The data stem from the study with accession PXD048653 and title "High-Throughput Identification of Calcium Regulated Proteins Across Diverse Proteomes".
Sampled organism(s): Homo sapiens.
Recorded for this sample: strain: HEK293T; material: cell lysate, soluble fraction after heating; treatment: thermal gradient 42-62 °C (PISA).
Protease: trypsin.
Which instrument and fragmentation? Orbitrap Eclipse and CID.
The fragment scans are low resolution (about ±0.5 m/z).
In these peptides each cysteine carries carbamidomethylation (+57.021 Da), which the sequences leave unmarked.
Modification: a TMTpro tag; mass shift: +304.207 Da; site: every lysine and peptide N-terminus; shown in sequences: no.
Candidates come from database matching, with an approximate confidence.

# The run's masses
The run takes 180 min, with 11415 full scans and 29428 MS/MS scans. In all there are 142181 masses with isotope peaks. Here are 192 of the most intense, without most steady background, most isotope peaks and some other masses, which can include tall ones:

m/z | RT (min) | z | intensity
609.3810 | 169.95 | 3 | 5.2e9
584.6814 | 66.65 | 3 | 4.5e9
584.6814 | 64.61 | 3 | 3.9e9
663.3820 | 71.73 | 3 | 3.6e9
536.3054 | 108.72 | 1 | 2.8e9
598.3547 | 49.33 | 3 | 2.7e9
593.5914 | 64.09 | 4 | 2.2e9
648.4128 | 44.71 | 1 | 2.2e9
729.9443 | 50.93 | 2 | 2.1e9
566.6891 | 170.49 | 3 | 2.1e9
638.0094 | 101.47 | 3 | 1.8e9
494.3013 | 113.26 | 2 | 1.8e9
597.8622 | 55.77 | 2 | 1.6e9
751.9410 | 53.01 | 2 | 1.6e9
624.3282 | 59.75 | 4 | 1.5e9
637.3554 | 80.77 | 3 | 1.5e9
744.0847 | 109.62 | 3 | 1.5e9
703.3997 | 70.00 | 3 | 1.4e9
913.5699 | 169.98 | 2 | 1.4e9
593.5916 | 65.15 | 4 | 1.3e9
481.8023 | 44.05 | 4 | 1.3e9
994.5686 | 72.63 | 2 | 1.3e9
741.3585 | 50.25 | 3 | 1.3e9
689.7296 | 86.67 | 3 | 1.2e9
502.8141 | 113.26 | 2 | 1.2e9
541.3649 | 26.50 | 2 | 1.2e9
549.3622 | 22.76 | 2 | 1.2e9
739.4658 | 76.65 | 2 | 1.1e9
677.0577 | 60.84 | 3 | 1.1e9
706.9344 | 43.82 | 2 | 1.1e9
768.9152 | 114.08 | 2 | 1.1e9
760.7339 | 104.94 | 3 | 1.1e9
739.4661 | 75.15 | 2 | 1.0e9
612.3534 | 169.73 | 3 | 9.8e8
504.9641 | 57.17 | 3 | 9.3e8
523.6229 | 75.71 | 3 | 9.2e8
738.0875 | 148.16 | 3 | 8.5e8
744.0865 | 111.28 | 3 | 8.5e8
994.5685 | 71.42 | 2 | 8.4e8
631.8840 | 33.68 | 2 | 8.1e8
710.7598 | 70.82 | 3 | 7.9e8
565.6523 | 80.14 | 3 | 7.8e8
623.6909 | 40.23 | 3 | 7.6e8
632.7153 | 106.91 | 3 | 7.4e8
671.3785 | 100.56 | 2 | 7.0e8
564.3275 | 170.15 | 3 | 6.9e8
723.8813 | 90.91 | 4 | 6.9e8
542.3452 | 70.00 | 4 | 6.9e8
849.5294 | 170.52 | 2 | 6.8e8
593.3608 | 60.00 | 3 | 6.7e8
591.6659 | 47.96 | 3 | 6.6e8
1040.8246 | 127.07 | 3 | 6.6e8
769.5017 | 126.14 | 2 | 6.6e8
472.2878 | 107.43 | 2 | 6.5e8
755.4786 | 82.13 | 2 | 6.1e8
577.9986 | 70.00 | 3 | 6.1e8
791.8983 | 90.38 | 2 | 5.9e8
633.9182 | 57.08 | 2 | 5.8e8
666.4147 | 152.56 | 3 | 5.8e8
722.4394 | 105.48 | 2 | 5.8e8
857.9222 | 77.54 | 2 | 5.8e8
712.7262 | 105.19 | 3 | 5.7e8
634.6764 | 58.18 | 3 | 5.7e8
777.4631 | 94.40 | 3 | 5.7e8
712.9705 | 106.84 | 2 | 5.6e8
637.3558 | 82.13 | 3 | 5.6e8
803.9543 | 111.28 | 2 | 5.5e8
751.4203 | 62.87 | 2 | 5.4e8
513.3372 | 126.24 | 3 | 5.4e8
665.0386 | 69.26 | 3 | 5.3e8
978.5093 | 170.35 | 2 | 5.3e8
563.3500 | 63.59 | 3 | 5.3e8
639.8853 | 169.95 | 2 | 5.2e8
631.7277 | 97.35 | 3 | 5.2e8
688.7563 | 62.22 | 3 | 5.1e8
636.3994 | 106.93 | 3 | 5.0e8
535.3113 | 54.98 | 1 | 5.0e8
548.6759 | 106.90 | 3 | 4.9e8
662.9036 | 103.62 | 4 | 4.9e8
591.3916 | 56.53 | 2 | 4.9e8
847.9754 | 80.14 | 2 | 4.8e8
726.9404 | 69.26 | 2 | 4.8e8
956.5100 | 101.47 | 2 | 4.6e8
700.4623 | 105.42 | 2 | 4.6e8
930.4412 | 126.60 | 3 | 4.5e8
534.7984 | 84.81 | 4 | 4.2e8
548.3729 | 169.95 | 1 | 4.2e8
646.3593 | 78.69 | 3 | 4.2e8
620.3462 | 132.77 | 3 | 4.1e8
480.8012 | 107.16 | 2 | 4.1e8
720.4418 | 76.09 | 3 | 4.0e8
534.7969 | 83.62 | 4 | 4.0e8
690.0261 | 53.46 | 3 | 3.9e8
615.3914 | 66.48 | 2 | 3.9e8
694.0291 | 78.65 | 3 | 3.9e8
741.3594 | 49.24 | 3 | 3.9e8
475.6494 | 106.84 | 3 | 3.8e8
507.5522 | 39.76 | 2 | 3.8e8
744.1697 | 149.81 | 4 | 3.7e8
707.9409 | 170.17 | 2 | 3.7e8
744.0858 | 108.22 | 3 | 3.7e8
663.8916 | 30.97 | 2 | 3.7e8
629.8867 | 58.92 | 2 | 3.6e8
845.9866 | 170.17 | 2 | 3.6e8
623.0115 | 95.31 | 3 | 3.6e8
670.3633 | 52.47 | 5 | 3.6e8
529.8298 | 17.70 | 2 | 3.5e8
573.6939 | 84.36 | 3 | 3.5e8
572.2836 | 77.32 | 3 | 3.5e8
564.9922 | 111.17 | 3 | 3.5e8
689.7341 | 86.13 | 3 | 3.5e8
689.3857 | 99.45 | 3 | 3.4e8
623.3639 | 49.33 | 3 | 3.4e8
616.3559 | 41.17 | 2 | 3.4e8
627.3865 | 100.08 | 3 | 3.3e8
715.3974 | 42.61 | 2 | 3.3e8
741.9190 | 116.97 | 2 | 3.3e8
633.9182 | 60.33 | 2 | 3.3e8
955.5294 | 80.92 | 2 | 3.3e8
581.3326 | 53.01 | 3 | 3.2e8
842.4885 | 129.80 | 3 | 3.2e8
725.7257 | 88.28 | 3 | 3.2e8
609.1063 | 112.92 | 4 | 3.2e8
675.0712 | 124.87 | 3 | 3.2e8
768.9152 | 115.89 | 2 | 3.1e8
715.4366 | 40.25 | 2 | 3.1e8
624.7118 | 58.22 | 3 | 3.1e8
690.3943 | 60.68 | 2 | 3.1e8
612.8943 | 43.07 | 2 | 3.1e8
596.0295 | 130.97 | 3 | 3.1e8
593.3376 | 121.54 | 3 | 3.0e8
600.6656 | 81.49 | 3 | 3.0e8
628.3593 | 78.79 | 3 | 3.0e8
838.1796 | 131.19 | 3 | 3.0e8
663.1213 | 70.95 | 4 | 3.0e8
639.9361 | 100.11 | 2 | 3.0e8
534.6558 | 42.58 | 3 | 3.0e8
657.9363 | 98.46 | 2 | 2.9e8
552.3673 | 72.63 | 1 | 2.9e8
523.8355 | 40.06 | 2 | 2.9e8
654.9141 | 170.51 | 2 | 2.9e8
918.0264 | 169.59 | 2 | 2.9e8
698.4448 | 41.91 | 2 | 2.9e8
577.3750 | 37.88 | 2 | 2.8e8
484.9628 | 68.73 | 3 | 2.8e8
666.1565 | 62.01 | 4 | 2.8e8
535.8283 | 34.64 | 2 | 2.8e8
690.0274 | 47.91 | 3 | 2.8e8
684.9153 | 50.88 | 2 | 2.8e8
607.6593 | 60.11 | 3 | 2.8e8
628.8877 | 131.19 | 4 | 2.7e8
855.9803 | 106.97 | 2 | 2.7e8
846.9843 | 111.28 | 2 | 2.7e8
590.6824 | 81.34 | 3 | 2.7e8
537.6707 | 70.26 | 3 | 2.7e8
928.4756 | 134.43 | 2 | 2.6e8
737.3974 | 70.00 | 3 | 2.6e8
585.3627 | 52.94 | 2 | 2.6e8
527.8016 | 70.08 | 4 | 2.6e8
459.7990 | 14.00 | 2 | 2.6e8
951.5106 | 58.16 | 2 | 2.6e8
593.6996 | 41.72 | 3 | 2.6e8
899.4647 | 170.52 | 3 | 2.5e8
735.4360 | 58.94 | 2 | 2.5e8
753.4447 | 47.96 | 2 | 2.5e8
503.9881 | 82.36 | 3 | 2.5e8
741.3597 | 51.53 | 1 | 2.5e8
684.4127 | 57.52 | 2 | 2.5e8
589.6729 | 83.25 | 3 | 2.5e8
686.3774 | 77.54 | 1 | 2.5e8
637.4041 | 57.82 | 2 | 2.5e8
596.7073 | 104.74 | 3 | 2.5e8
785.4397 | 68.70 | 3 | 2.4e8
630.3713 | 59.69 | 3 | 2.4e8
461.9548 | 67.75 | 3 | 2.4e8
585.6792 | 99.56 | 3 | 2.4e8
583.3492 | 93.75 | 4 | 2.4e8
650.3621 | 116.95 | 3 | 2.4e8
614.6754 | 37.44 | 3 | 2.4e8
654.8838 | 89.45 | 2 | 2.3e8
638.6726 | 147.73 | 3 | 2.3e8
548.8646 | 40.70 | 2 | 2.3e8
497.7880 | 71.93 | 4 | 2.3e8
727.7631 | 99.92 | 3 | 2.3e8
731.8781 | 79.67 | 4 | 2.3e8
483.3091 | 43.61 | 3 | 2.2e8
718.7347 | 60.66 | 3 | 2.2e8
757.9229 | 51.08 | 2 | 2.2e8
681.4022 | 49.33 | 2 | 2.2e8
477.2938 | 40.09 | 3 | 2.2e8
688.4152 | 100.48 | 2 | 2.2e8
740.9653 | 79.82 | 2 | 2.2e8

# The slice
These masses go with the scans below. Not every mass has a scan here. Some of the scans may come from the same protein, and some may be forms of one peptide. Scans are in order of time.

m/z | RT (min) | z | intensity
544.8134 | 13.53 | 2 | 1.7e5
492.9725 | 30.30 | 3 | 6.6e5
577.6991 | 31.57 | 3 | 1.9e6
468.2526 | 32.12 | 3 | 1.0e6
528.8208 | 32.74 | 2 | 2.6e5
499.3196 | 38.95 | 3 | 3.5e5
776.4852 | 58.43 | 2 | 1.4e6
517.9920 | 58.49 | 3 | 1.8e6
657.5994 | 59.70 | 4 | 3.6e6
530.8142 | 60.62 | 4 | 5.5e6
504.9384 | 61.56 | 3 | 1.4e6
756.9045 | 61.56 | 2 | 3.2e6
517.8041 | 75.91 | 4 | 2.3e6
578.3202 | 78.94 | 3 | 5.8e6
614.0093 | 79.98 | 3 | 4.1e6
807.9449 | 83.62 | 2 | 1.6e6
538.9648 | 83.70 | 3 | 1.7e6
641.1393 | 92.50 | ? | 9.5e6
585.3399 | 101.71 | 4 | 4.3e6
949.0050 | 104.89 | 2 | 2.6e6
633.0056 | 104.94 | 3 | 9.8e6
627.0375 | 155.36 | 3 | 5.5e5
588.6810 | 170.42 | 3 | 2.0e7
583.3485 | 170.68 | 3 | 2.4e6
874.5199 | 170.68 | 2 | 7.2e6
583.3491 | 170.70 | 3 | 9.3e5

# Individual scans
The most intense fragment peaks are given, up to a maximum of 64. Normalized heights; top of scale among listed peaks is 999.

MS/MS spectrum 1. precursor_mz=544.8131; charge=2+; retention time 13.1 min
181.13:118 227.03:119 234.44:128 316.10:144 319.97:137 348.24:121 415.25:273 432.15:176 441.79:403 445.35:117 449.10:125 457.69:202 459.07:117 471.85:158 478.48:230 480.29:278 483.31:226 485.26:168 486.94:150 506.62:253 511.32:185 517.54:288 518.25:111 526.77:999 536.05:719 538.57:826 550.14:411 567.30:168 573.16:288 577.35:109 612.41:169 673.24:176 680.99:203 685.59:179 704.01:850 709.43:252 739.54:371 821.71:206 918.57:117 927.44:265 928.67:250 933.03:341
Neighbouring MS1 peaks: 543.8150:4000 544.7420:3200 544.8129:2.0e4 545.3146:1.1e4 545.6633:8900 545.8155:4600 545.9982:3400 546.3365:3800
Annotated peaks: -
ID: none found

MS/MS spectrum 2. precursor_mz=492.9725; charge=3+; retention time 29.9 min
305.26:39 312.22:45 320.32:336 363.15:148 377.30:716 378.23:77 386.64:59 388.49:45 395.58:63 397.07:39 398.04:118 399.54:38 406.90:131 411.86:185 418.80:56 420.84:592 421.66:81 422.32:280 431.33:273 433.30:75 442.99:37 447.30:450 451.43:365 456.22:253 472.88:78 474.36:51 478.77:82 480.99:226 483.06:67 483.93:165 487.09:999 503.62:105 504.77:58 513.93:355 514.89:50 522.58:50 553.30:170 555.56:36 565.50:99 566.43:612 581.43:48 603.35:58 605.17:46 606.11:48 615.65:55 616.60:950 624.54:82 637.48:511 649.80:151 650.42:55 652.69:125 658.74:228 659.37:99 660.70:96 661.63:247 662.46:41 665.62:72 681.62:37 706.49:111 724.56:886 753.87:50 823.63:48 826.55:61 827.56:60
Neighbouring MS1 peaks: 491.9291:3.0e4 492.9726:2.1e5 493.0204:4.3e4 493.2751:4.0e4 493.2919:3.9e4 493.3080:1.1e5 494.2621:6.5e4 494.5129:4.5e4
Annotated peaks:
mz,ion
451.43,y1
566.43,y2
637.48,y3
724.56,y4
363.15,y4(2+)
431.33,y5(2+)
616.60,b3
377.30,b4(2+)
420.84,b5(2+)
513.93,b7(2+)
706.49,y4-18
422.32,y5-18(2+)
411.86,b5-18(2+)
487.09,precursor-18(3+)
ID: VVLHSADK 0.99
Source protein: Kinesin-like protein KIF15 (KIF15, Q9NS87)

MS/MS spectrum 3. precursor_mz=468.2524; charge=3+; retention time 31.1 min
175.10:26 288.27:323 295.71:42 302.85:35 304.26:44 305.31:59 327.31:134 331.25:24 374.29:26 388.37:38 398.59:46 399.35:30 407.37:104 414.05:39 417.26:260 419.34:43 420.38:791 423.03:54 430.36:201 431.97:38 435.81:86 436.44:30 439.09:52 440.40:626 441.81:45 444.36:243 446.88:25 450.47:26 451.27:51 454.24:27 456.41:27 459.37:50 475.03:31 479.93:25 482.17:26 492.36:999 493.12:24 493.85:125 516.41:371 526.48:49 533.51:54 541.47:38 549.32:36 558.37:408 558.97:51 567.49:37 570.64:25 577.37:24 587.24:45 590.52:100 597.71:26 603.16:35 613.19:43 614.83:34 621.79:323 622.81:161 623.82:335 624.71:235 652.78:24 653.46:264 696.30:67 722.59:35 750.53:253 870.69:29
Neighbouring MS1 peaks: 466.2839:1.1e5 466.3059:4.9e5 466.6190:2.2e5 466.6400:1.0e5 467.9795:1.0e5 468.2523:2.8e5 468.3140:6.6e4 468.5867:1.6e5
Annotated peaks:
mz,ion
288.27,y2
417.26,y3
516.41,y4
653.46,y5
327.31,y5(2+)
407.37,y6(2+)
435.81,y7(2+)
492.36,y8(2+)
420.38,b1
533.51,b2
590.52,b3
750.53,b4
444.36,b5(2+)
493.85,b6(2+)
558.37,b7(2+)
ID: DLGCHVELR 0.99
Source protein: Armadillo repeat-containing protein 6 (ARMC6, Q6NXE6)

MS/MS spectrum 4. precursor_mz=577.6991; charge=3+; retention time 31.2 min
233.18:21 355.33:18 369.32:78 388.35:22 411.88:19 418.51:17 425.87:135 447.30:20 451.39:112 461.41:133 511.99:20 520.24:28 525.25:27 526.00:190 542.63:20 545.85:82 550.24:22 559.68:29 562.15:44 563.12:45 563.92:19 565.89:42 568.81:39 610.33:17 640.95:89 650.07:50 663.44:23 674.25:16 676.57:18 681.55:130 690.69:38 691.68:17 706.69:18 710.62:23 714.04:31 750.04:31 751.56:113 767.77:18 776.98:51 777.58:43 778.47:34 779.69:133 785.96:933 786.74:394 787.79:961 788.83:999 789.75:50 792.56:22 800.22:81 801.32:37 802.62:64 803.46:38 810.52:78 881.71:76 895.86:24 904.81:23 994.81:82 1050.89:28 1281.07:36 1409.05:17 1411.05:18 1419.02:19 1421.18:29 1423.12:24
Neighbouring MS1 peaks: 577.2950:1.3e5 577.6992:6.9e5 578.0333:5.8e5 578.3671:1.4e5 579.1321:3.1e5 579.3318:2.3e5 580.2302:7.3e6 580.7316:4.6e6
Annotated peaks:
mz,ion
451.39,y1
681.55,y3
810.52,y4
881.71,y5
994.81,y6
369.32,b1(2+)
425.87,b2(2+)
461.41,b3(2+)
1050.89,b4
526.00,b4(2+)
640.95,b6(2+)
663.44,y3-18
792.56,y4-18
904.81,b3-17
ID: KLAETEK 0.95
Source protein: Rabankyrin-5 (ANKFY1, Q9P2R3) (or a close relative)

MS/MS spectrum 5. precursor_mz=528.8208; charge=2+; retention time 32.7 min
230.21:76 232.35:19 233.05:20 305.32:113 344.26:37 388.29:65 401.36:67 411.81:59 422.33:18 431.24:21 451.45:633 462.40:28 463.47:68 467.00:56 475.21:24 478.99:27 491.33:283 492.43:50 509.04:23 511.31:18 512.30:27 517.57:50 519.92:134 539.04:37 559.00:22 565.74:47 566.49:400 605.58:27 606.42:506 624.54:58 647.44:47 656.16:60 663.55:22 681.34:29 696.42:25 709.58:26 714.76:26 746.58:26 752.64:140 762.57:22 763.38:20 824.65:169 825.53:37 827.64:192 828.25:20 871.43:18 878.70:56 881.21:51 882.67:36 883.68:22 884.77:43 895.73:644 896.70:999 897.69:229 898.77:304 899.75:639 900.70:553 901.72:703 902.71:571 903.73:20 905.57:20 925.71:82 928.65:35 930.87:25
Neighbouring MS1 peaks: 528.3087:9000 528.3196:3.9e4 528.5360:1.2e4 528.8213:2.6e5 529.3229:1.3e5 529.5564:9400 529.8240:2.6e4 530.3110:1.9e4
Annotated peaks: -
ID: no peptide assigned

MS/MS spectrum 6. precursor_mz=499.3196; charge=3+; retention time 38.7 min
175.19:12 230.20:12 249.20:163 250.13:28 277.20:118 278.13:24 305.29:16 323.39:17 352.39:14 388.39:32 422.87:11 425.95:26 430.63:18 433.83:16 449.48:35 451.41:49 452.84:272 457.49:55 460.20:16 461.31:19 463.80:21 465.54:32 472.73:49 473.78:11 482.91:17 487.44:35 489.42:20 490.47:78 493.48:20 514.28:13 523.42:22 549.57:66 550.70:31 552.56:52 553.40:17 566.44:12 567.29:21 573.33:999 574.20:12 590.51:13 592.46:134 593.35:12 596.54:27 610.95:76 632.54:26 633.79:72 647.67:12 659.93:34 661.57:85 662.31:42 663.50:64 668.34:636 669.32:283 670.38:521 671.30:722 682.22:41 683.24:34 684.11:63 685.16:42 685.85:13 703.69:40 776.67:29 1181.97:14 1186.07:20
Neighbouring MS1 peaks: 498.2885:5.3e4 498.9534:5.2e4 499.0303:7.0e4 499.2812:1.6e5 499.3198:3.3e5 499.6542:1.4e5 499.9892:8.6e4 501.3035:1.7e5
Annotated peaks:
mz,ion
452.84,y5(2+)
592.46,b3
663.50,b4
661.57,b7(2+)
593.35,b3+i
ID: SAEAILKR 0.90
Source protein: Rabankyrin-5 (ANKFY1, Q9P2R3)

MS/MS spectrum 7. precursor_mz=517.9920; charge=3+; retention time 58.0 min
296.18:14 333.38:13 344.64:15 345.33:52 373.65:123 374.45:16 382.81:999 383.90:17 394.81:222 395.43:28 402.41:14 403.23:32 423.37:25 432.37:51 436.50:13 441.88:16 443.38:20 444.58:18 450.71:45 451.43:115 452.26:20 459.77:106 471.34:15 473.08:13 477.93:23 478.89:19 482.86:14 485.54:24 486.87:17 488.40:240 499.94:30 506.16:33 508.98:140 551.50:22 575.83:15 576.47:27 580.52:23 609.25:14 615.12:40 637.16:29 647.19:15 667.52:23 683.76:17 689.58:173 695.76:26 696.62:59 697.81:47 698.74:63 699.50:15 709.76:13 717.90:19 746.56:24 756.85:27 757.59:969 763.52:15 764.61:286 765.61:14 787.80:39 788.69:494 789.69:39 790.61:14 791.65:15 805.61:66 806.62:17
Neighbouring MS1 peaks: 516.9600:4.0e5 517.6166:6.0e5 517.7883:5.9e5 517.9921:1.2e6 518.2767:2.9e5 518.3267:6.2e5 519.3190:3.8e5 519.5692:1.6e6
Annotated peaks:
mz,ion
451.43,y1
580.52,y2
667.52,y3
764.61,y4
382.81,y4(2+)
432.37,y5(2+)
576.47,b3
689.58,b4
788.69,b5
394.81,b5(2+)
551.50,b8(2+)
452.26,y1+i
765.61,y4+i
789.69,b5+i
ID: SAILVPSEK 0.99
Source protein: Microtubule-associated protein 2 (MAP2, P11137)

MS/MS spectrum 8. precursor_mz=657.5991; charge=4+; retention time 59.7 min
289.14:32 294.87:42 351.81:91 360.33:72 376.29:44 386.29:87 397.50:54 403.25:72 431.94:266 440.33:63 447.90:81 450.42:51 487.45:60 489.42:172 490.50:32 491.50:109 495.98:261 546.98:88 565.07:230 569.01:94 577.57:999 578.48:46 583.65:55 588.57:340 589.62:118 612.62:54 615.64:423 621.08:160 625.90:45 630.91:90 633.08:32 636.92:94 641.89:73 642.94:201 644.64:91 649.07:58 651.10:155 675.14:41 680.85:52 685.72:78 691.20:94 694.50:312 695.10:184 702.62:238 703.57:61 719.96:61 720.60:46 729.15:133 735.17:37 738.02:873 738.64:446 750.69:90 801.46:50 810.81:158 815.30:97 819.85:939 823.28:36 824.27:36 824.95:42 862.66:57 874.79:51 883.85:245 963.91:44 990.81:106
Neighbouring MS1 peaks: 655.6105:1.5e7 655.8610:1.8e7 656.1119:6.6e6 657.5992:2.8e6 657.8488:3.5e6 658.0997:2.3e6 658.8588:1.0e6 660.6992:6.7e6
Annotated peaks:
mz,ion
447.90,y5(2+)
491.50,y6(2+)
565.07,y7(2+)
615.64,y8(2+)
651.10,y9(2+)
694.50,y10(2+)
738.02,y11(2+)
819.85,y12(2+)
546.98,y12(3+)
883.85,y13(2+)
376.29,b1
489.42,b2
588.57,b3
702.62,b4
862.66,b5
990.81,b6
577.57,b7(2+)
750.69,b11(2+)
824.27,b12(2+)
729.15,y11-18(2+)
691.20,b10-18(2+)
815.30,b12-18(2+)
490.50,b2+i
589.62,b3+i
703.57,b4+i
ID: ALVNCQYSSATFSTGERK 0.99
Source protein: Exosome complex component RRP41 (EXOSC4, Q9NPD3)

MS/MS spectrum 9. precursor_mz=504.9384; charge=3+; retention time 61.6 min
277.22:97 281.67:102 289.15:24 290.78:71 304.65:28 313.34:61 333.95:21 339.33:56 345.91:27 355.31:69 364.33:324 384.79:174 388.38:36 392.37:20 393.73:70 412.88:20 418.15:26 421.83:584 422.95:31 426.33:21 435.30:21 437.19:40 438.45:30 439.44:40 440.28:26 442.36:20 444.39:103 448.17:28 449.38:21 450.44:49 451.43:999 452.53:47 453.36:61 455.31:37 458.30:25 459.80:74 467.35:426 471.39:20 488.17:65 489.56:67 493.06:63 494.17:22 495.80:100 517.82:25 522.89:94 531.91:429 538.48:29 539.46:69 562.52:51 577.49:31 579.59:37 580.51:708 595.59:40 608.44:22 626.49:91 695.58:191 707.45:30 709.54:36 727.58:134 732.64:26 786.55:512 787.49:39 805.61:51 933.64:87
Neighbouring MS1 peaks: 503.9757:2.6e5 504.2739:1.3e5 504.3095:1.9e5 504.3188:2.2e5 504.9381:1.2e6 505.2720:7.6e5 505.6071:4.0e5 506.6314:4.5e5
Annotated peaks:
mz,ion
451.43,y1
580.51,y2
727.58,y3
444.39,y4(2+)
392.37,b1
539.46,b2
626.49,b3
786.55,b4
933.64,b5
467.35,b5(2+)
531.91,b6(2+)
562.52,y2-18
709.54,y3-18
608.44,b3-18
384.79,b4-18(2+)
522.89,b6-18(2+)
364.33,a1 or y3(2+)
452.53,y1+i
787.49,b4+i
ID: SFSCFEK 0.99
Source protein: Erythroid differentiation-related factor 1 (EDRF1, Q3B7T1)

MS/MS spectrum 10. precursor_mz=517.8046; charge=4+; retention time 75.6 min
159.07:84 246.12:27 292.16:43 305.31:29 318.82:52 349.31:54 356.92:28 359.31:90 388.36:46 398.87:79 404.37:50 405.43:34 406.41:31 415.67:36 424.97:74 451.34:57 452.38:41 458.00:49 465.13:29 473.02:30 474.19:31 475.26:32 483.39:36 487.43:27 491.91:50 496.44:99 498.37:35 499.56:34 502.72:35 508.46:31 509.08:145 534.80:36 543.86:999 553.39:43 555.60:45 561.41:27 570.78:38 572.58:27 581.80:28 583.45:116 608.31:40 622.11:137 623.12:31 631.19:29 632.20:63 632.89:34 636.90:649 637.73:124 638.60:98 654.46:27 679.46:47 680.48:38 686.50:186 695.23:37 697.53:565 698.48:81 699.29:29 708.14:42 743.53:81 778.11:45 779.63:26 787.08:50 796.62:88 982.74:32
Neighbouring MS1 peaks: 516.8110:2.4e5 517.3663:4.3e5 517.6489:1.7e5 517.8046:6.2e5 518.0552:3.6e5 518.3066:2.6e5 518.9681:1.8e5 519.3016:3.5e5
Annotated peaks:
mz,ion
359.31,y3
496.44,y4
583.45,y5
697.53,y6
349.31,y6(2+)
796.62,y7
398.87,y7(2+)
982.74,y8
491.91,y8(2+)
708.14,y9(2+)
553.39,b2
654.46,b3
543.86,b4(2+)
636.90,b5(2+)
686.50,b6(2+)
743.53,b7(2+)
787.08,b8(2+)
159.07,immonium W
698.48,y6+i
ID: TFTKWVNSHLAR 0.99
Source protein: Spectrin beta chain, non-erythrocytic 1 (SPTBN1, Q01082) (or a close relative)

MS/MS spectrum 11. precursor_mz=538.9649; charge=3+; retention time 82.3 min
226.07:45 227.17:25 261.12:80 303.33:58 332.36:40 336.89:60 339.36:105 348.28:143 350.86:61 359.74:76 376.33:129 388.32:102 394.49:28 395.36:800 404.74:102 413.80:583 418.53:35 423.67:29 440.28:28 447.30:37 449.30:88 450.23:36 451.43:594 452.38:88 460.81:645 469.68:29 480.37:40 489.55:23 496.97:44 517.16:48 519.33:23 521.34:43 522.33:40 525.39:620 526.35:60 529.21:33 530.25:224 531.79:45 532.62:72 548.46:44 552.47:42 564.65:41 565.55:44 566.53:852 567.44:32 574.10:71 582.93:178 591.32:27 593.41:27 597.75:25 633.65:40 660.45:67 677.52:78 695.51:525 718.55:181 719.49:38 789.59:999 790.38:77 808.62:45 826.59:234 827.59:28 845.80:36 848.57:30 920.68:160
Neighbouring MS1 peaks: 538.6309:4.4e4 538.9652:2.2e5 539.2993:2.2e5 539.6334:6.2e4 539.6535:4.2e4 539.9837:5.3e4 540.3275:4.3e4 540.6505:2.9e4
Annotated peaks:
mz,ion
451.43,y1
566.53,y2
695.51,y3
348.28,y3(2+)
826.59,y4
413.80,y4(2+)
449.30,y5(2+)
418.53,b1
718.55,b3
789.59,b4
395.36,b4(2+)
920.68,b5
460.81,b5(2+)
525.39,b6(2+)
582.93,b7(2+)
548.46,y2-18
677.52,y3-18
452.38,y1+i
567.44,y2+i
719.49,b3+i
827.59,y4+i
ID: INWAMEDK 0.99
Source protein: Thioredoxin-like protein 4A (TXNL4A, P83876)

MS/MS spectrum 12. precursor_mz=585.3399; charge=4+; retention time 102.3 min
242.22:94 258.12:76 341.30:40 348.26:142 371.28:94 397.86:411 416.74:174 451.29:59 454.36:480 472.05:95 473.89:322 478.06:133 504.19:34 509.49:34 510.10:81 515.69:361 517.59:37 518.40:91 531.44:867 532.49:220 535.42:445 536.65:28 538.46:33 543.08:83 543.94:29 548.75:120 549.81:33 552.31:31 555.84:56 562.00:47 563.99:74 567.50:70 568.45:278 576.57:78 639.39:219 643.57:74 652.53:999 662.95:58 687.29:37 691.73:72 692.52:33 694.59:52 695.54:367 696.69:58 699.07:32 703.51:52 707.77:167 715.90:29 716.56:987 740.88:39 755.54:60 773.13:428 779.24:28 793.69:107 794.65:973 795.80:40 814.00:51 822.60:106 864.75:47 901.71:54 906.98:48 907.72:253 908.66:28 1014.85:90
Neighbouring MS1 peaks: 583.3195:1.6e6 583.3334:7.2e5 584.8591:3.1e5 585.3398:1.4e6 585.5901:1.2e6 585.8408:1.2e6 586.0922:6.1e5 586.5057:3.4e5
Annotated peaks:
mz,ion
473.89,y6(2+)
531.44,y7(2+)
652.53,y9(2+)
716.56,y10(2+)
478.06,y10(3+)
773.13,y11(2+)
822.60,y12(2+)
695.54,b3
794.65,b4
907.72,b5
518.40,b6(2+)
639.39,b8(2+)
707.77,y10-18(2+)
793.69,b11-18(2+)
696.69,b3+i
795.80,b4+i
908.66,b5+i
ID: NIYVLQELDNPGAKR 0.99
Source protein: X-ray repair cross-complementing protein 6 (XRCC6, P12956)

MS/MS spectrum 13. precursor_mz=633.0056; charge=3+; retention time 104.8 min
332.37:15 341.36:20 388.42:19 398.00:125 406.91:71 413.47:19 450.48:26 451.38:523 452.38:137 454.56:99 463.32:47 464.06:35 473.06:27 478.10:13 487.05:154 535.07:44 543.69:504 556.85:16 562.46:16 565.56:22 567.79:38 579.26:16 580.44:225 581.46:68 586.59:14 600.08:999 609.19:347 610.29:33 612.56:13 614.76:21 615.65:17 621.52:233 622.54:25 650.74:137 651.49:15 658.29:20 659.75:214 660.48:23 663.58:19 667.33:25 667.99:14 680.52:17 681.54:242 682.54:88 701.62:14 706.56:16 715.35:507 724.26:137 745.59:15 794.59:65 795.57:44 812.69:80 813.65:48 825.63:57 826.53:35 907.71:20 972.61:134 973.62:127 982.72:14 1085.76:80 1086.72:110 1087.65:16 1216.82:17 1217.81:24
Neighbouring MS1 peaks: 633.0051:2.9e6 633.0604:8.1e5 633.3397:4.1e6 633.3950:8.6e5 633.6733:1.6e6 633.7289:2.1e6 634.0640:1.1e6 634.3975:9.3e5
Annotated peaks:
mz,ion
451.38,y1
580.44,y2
681.54,y3
341.36,y3(2+)
812.69,y4
406.91,y4(2+)
463.32,y5(2+)
565.56,y7(2+)
825.63,b5
972.61,b6
487.05,b6(2+)
1085.76,b7
543.69,b7(2+)
609.19,b8(2+)
659.75,b9(2+)
724.26,b10(2+)
794.59,y4-18
454.56,y5-18(2+)
600.08,b8-18(2+)
581.46,y2+i
682.54,y3+i
813.65,y4+i
826.53,b5+i
ID: FSDNGFLMTEK 0.99
Source protein: Beta-mannosidase (MANBA, O00462)

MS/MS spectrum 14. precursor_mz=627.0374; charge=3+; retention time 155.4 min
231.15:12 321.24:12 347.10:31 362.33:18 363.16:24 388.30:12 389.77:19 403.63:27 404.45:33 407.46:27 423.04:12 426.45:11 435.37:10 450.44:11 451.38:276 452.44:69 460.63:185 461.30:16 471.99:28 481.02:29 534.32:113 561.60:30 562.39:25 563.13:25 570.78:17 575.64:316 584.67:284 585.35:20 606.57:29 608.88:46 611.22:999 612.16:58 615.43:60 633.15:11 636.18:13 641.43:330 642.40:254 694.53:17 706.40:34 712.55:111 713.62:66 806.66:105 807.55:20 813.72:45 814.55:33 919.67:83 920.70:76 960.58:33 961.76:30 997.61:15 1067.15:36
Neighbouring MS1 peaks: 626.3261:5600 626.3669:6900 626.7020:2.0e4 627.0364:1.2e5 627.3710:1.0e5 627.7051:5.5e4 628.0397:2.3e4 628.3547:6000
Annotated peaks:
mz,ion
451.38,y1
641.43,y2
712.55,y3
813.72,y4
407.46,y4(2+)
960.58,y5
481.02,y5(2+)
806.66,b5
919.67,b6
460.63,b6(2+)
584.67,b8(2+)
471.99,y5-18(2+)
575.64,b8-18(2+)
611.22,b9-18(2+)
452.44,y1+i
713.62,y3+i
807.55,b5+i
ID: GAYPIIFTAW(kyn)K 0.90
Source protein: Armadillo repeat-containing protein 6 (ARMC6, Q6NXE6)

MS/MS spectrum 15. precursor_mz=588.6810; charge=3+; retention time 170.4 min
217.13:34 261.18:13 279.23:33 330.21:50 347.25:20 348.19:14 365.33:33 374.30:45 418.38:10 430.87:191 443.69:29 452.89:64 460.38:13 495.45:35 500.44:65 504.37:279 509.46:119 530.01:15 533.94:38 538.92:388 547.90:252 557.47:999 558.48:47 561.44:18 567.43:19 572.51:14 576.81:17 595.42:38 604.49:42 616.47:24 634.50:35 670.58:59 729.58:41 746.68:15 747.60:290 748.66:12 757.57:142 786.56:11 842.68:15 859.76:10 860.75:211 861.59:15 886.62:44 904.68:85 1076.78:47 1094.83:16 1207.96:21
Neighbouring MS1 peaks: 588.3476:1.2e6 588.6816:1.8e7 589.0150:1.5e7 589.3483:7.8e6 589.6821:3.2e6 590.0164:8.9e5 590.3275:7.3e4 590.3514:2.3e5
Annotated peaks:
mz,ion
347.25,y3
460.38,y4
557.47,y5
279.23,y5(2+)
670.58,y6
757.57,y7
904.68,y8
452.89,y8(2+)
509.46,y9(2+)
418.38,b1
634.50,b3
747.60,b4
860.75,b5
430.87,b5(2+)
504.37,b6(2+)
1094.83,b7
547.90,b7(2+)
1207.96,b8
604.49,b8(2+)
330.21,y3-17
886.62,y8-18
500.44,y9-18(2+)
616.47,b3-18
729.58,b4-18
495.45,b6-18(2+)
1076.78,b7-18
538.92,b7-18(2+)
595.42,b8-18(2+)
558.48,y5+i
748.66,b4+i
861.59,b5+i
ID: IESILM(ox)SLPLTAR 0.99
Source protein: Oxygen-dependent coproporphyrinogen-III oxidase, mitochondrial (CPOX, P36551)

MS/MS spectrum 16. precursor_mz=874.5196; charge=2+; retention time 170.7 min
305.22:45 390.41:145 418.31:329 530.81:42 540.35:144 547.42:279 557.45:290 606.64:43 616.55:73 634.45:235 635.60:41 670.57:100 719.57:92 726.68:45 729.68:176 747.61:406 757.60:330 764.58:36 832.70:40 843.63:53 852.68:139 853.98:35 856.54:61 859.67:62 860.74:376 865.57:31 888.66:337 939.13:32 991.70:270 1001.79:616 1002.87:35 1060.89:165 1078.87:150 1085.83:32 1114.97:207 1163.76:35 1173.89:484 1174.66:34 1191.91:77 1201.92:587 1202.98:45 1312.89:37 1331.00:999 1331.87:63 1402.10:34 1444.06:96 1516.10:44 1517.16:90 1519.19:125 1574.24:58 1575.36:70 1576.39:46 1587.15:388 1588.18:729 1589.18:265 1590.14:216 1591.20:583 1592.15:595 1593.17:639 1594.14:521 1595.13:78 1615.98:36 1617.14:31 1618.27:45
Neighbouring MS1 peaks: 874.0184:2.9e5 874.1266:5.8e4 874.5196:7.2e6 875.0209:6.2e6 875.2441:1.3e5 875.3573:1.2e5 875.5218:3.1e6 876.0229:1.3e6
Compared with scan 15, the neutral mass is about 16.00 Da lighter. Recurring here: scan 15's b1, b3, b4, b5, y5, y6 and y7. Moved by the same mass: that scan's b7 to 1078.87, b8 to 1191.91, y8 to 888.66.
Annotated peaks:
mz,ion
557.45,y5
670.57,y6
757.60,y7
888.66,y8
1001.79,y9
1114.97,y10
1201.92,y11
1331.00,y12
418.31,b1
547.42,b2
634.45,b3
747.61,b4
860.74,b5
991.70,b6
1078.87,b7
1191.91,b8
1402.10,b10
1574.24,b12
540.35,y5-17
1312.89,y12-18
616.55,b3-18
729.68,b4-18
843.63,b5-17
1060.89,b7-18
1173.89,b8-18
390.41,a1
606.64,a3
719.57,a4
832.70,a5
1163.76,a8
865.57,precursor-18(2+)
635.60,b3+i
1002.87,y9+i
1202.98,y11+i
1331.87,y12+i
1575.36,b12+i
ID: IESILMSLPLTAR 0.99
Source protein: Oxygen-dependent coproporphyrinogen-III oxidase, mitochondrial (CPOX, P36551)

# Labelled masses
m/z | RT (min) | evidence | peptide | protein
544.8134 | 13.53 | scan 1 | unassigned | -
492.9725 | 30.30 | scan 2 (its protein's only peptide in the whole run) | VVLHSADK | KIF15 (rests on one peptide)
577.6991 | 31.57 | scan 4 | KLAETEK | ANKFY1 (or a close relative)
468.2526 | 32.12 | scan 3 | DLGCHVELR | ARMC6
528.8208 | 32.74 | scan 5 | unassigned | -
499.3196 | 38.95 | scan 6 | SAEAILKR | ANKFY1
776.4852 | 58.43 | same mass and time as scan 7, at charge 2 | SAILVPSEK | MAP2
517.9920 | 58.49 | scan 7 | SAILVPSEK | MAP2
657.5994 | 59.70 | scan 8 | ALVNCQYSSATFSTGERK | EXOSC4
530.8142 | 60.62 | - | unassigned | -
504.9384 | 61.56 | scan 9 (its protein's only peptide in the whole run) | SFSCFEK | EDRF1 (rests on one peptide)
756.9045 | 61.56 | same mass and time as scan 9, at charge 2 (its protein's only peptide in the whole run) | SFSCFEK | EDRF1 (rests on one peptide)
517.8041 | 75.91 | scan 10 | TFTKWVNSHLAR | SPTBN1 (or a close relative)
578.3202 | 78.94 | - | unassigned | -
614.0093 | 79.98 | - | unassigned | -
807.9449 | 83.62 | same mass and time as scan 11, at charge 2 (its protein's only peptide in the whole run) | INWAMEDK | TXNL4A (rests on one peptide)
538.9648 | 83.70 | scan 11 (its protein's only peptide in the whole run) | INWAMEDK | TXNL4A (rests on one peptide)
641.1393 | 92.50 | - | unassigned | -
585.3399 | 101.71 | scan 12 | NIYVLQELDNPGAKR | XRCC6
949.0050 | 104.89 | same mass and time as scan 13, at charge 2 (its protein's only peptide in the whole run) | FSDNGFLMTEK | MANBA (rests on one peptide)
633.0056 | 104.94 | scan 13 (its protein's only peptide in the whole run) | FSDNGFLMTEK | MANBA (rests on one peptide)
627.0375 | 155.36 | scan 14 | GAYPIIFTAW(kyn)K | ARMC6
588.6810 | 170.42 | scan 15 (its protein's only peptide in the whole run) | IESILM(ox)SLPLTAR | CPOX (rests on one peptide)
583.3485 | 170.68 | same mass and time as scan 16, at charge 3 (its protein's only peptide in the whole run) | IESILMSLPLTAR | CPOX (rests on one peptide)
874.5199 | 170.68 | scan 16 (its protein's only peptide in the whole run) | IESILMSLPLTAR | CPOX (rests on one peptide)
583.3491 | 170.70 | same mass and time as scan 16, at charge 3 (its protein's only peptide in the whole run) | IESILMSLPLTAR | CPOX (rests on one peptide)

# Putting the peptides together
- Scans 3 and 14: 2 peptides of Armadillo repeat-containing protein 6 (ARMC6, Q6NXE6). These scans cover residues 135-145 and 481-489 of its 501 residues.
- Scans 4 and 6: 2 peptides of Rabankyrin-5 (ANKFY1, Q9P2R3). These scans cover residues 26-32 and 852-859 of its 1169 residues. 1 of the peptides could also come from a close relative.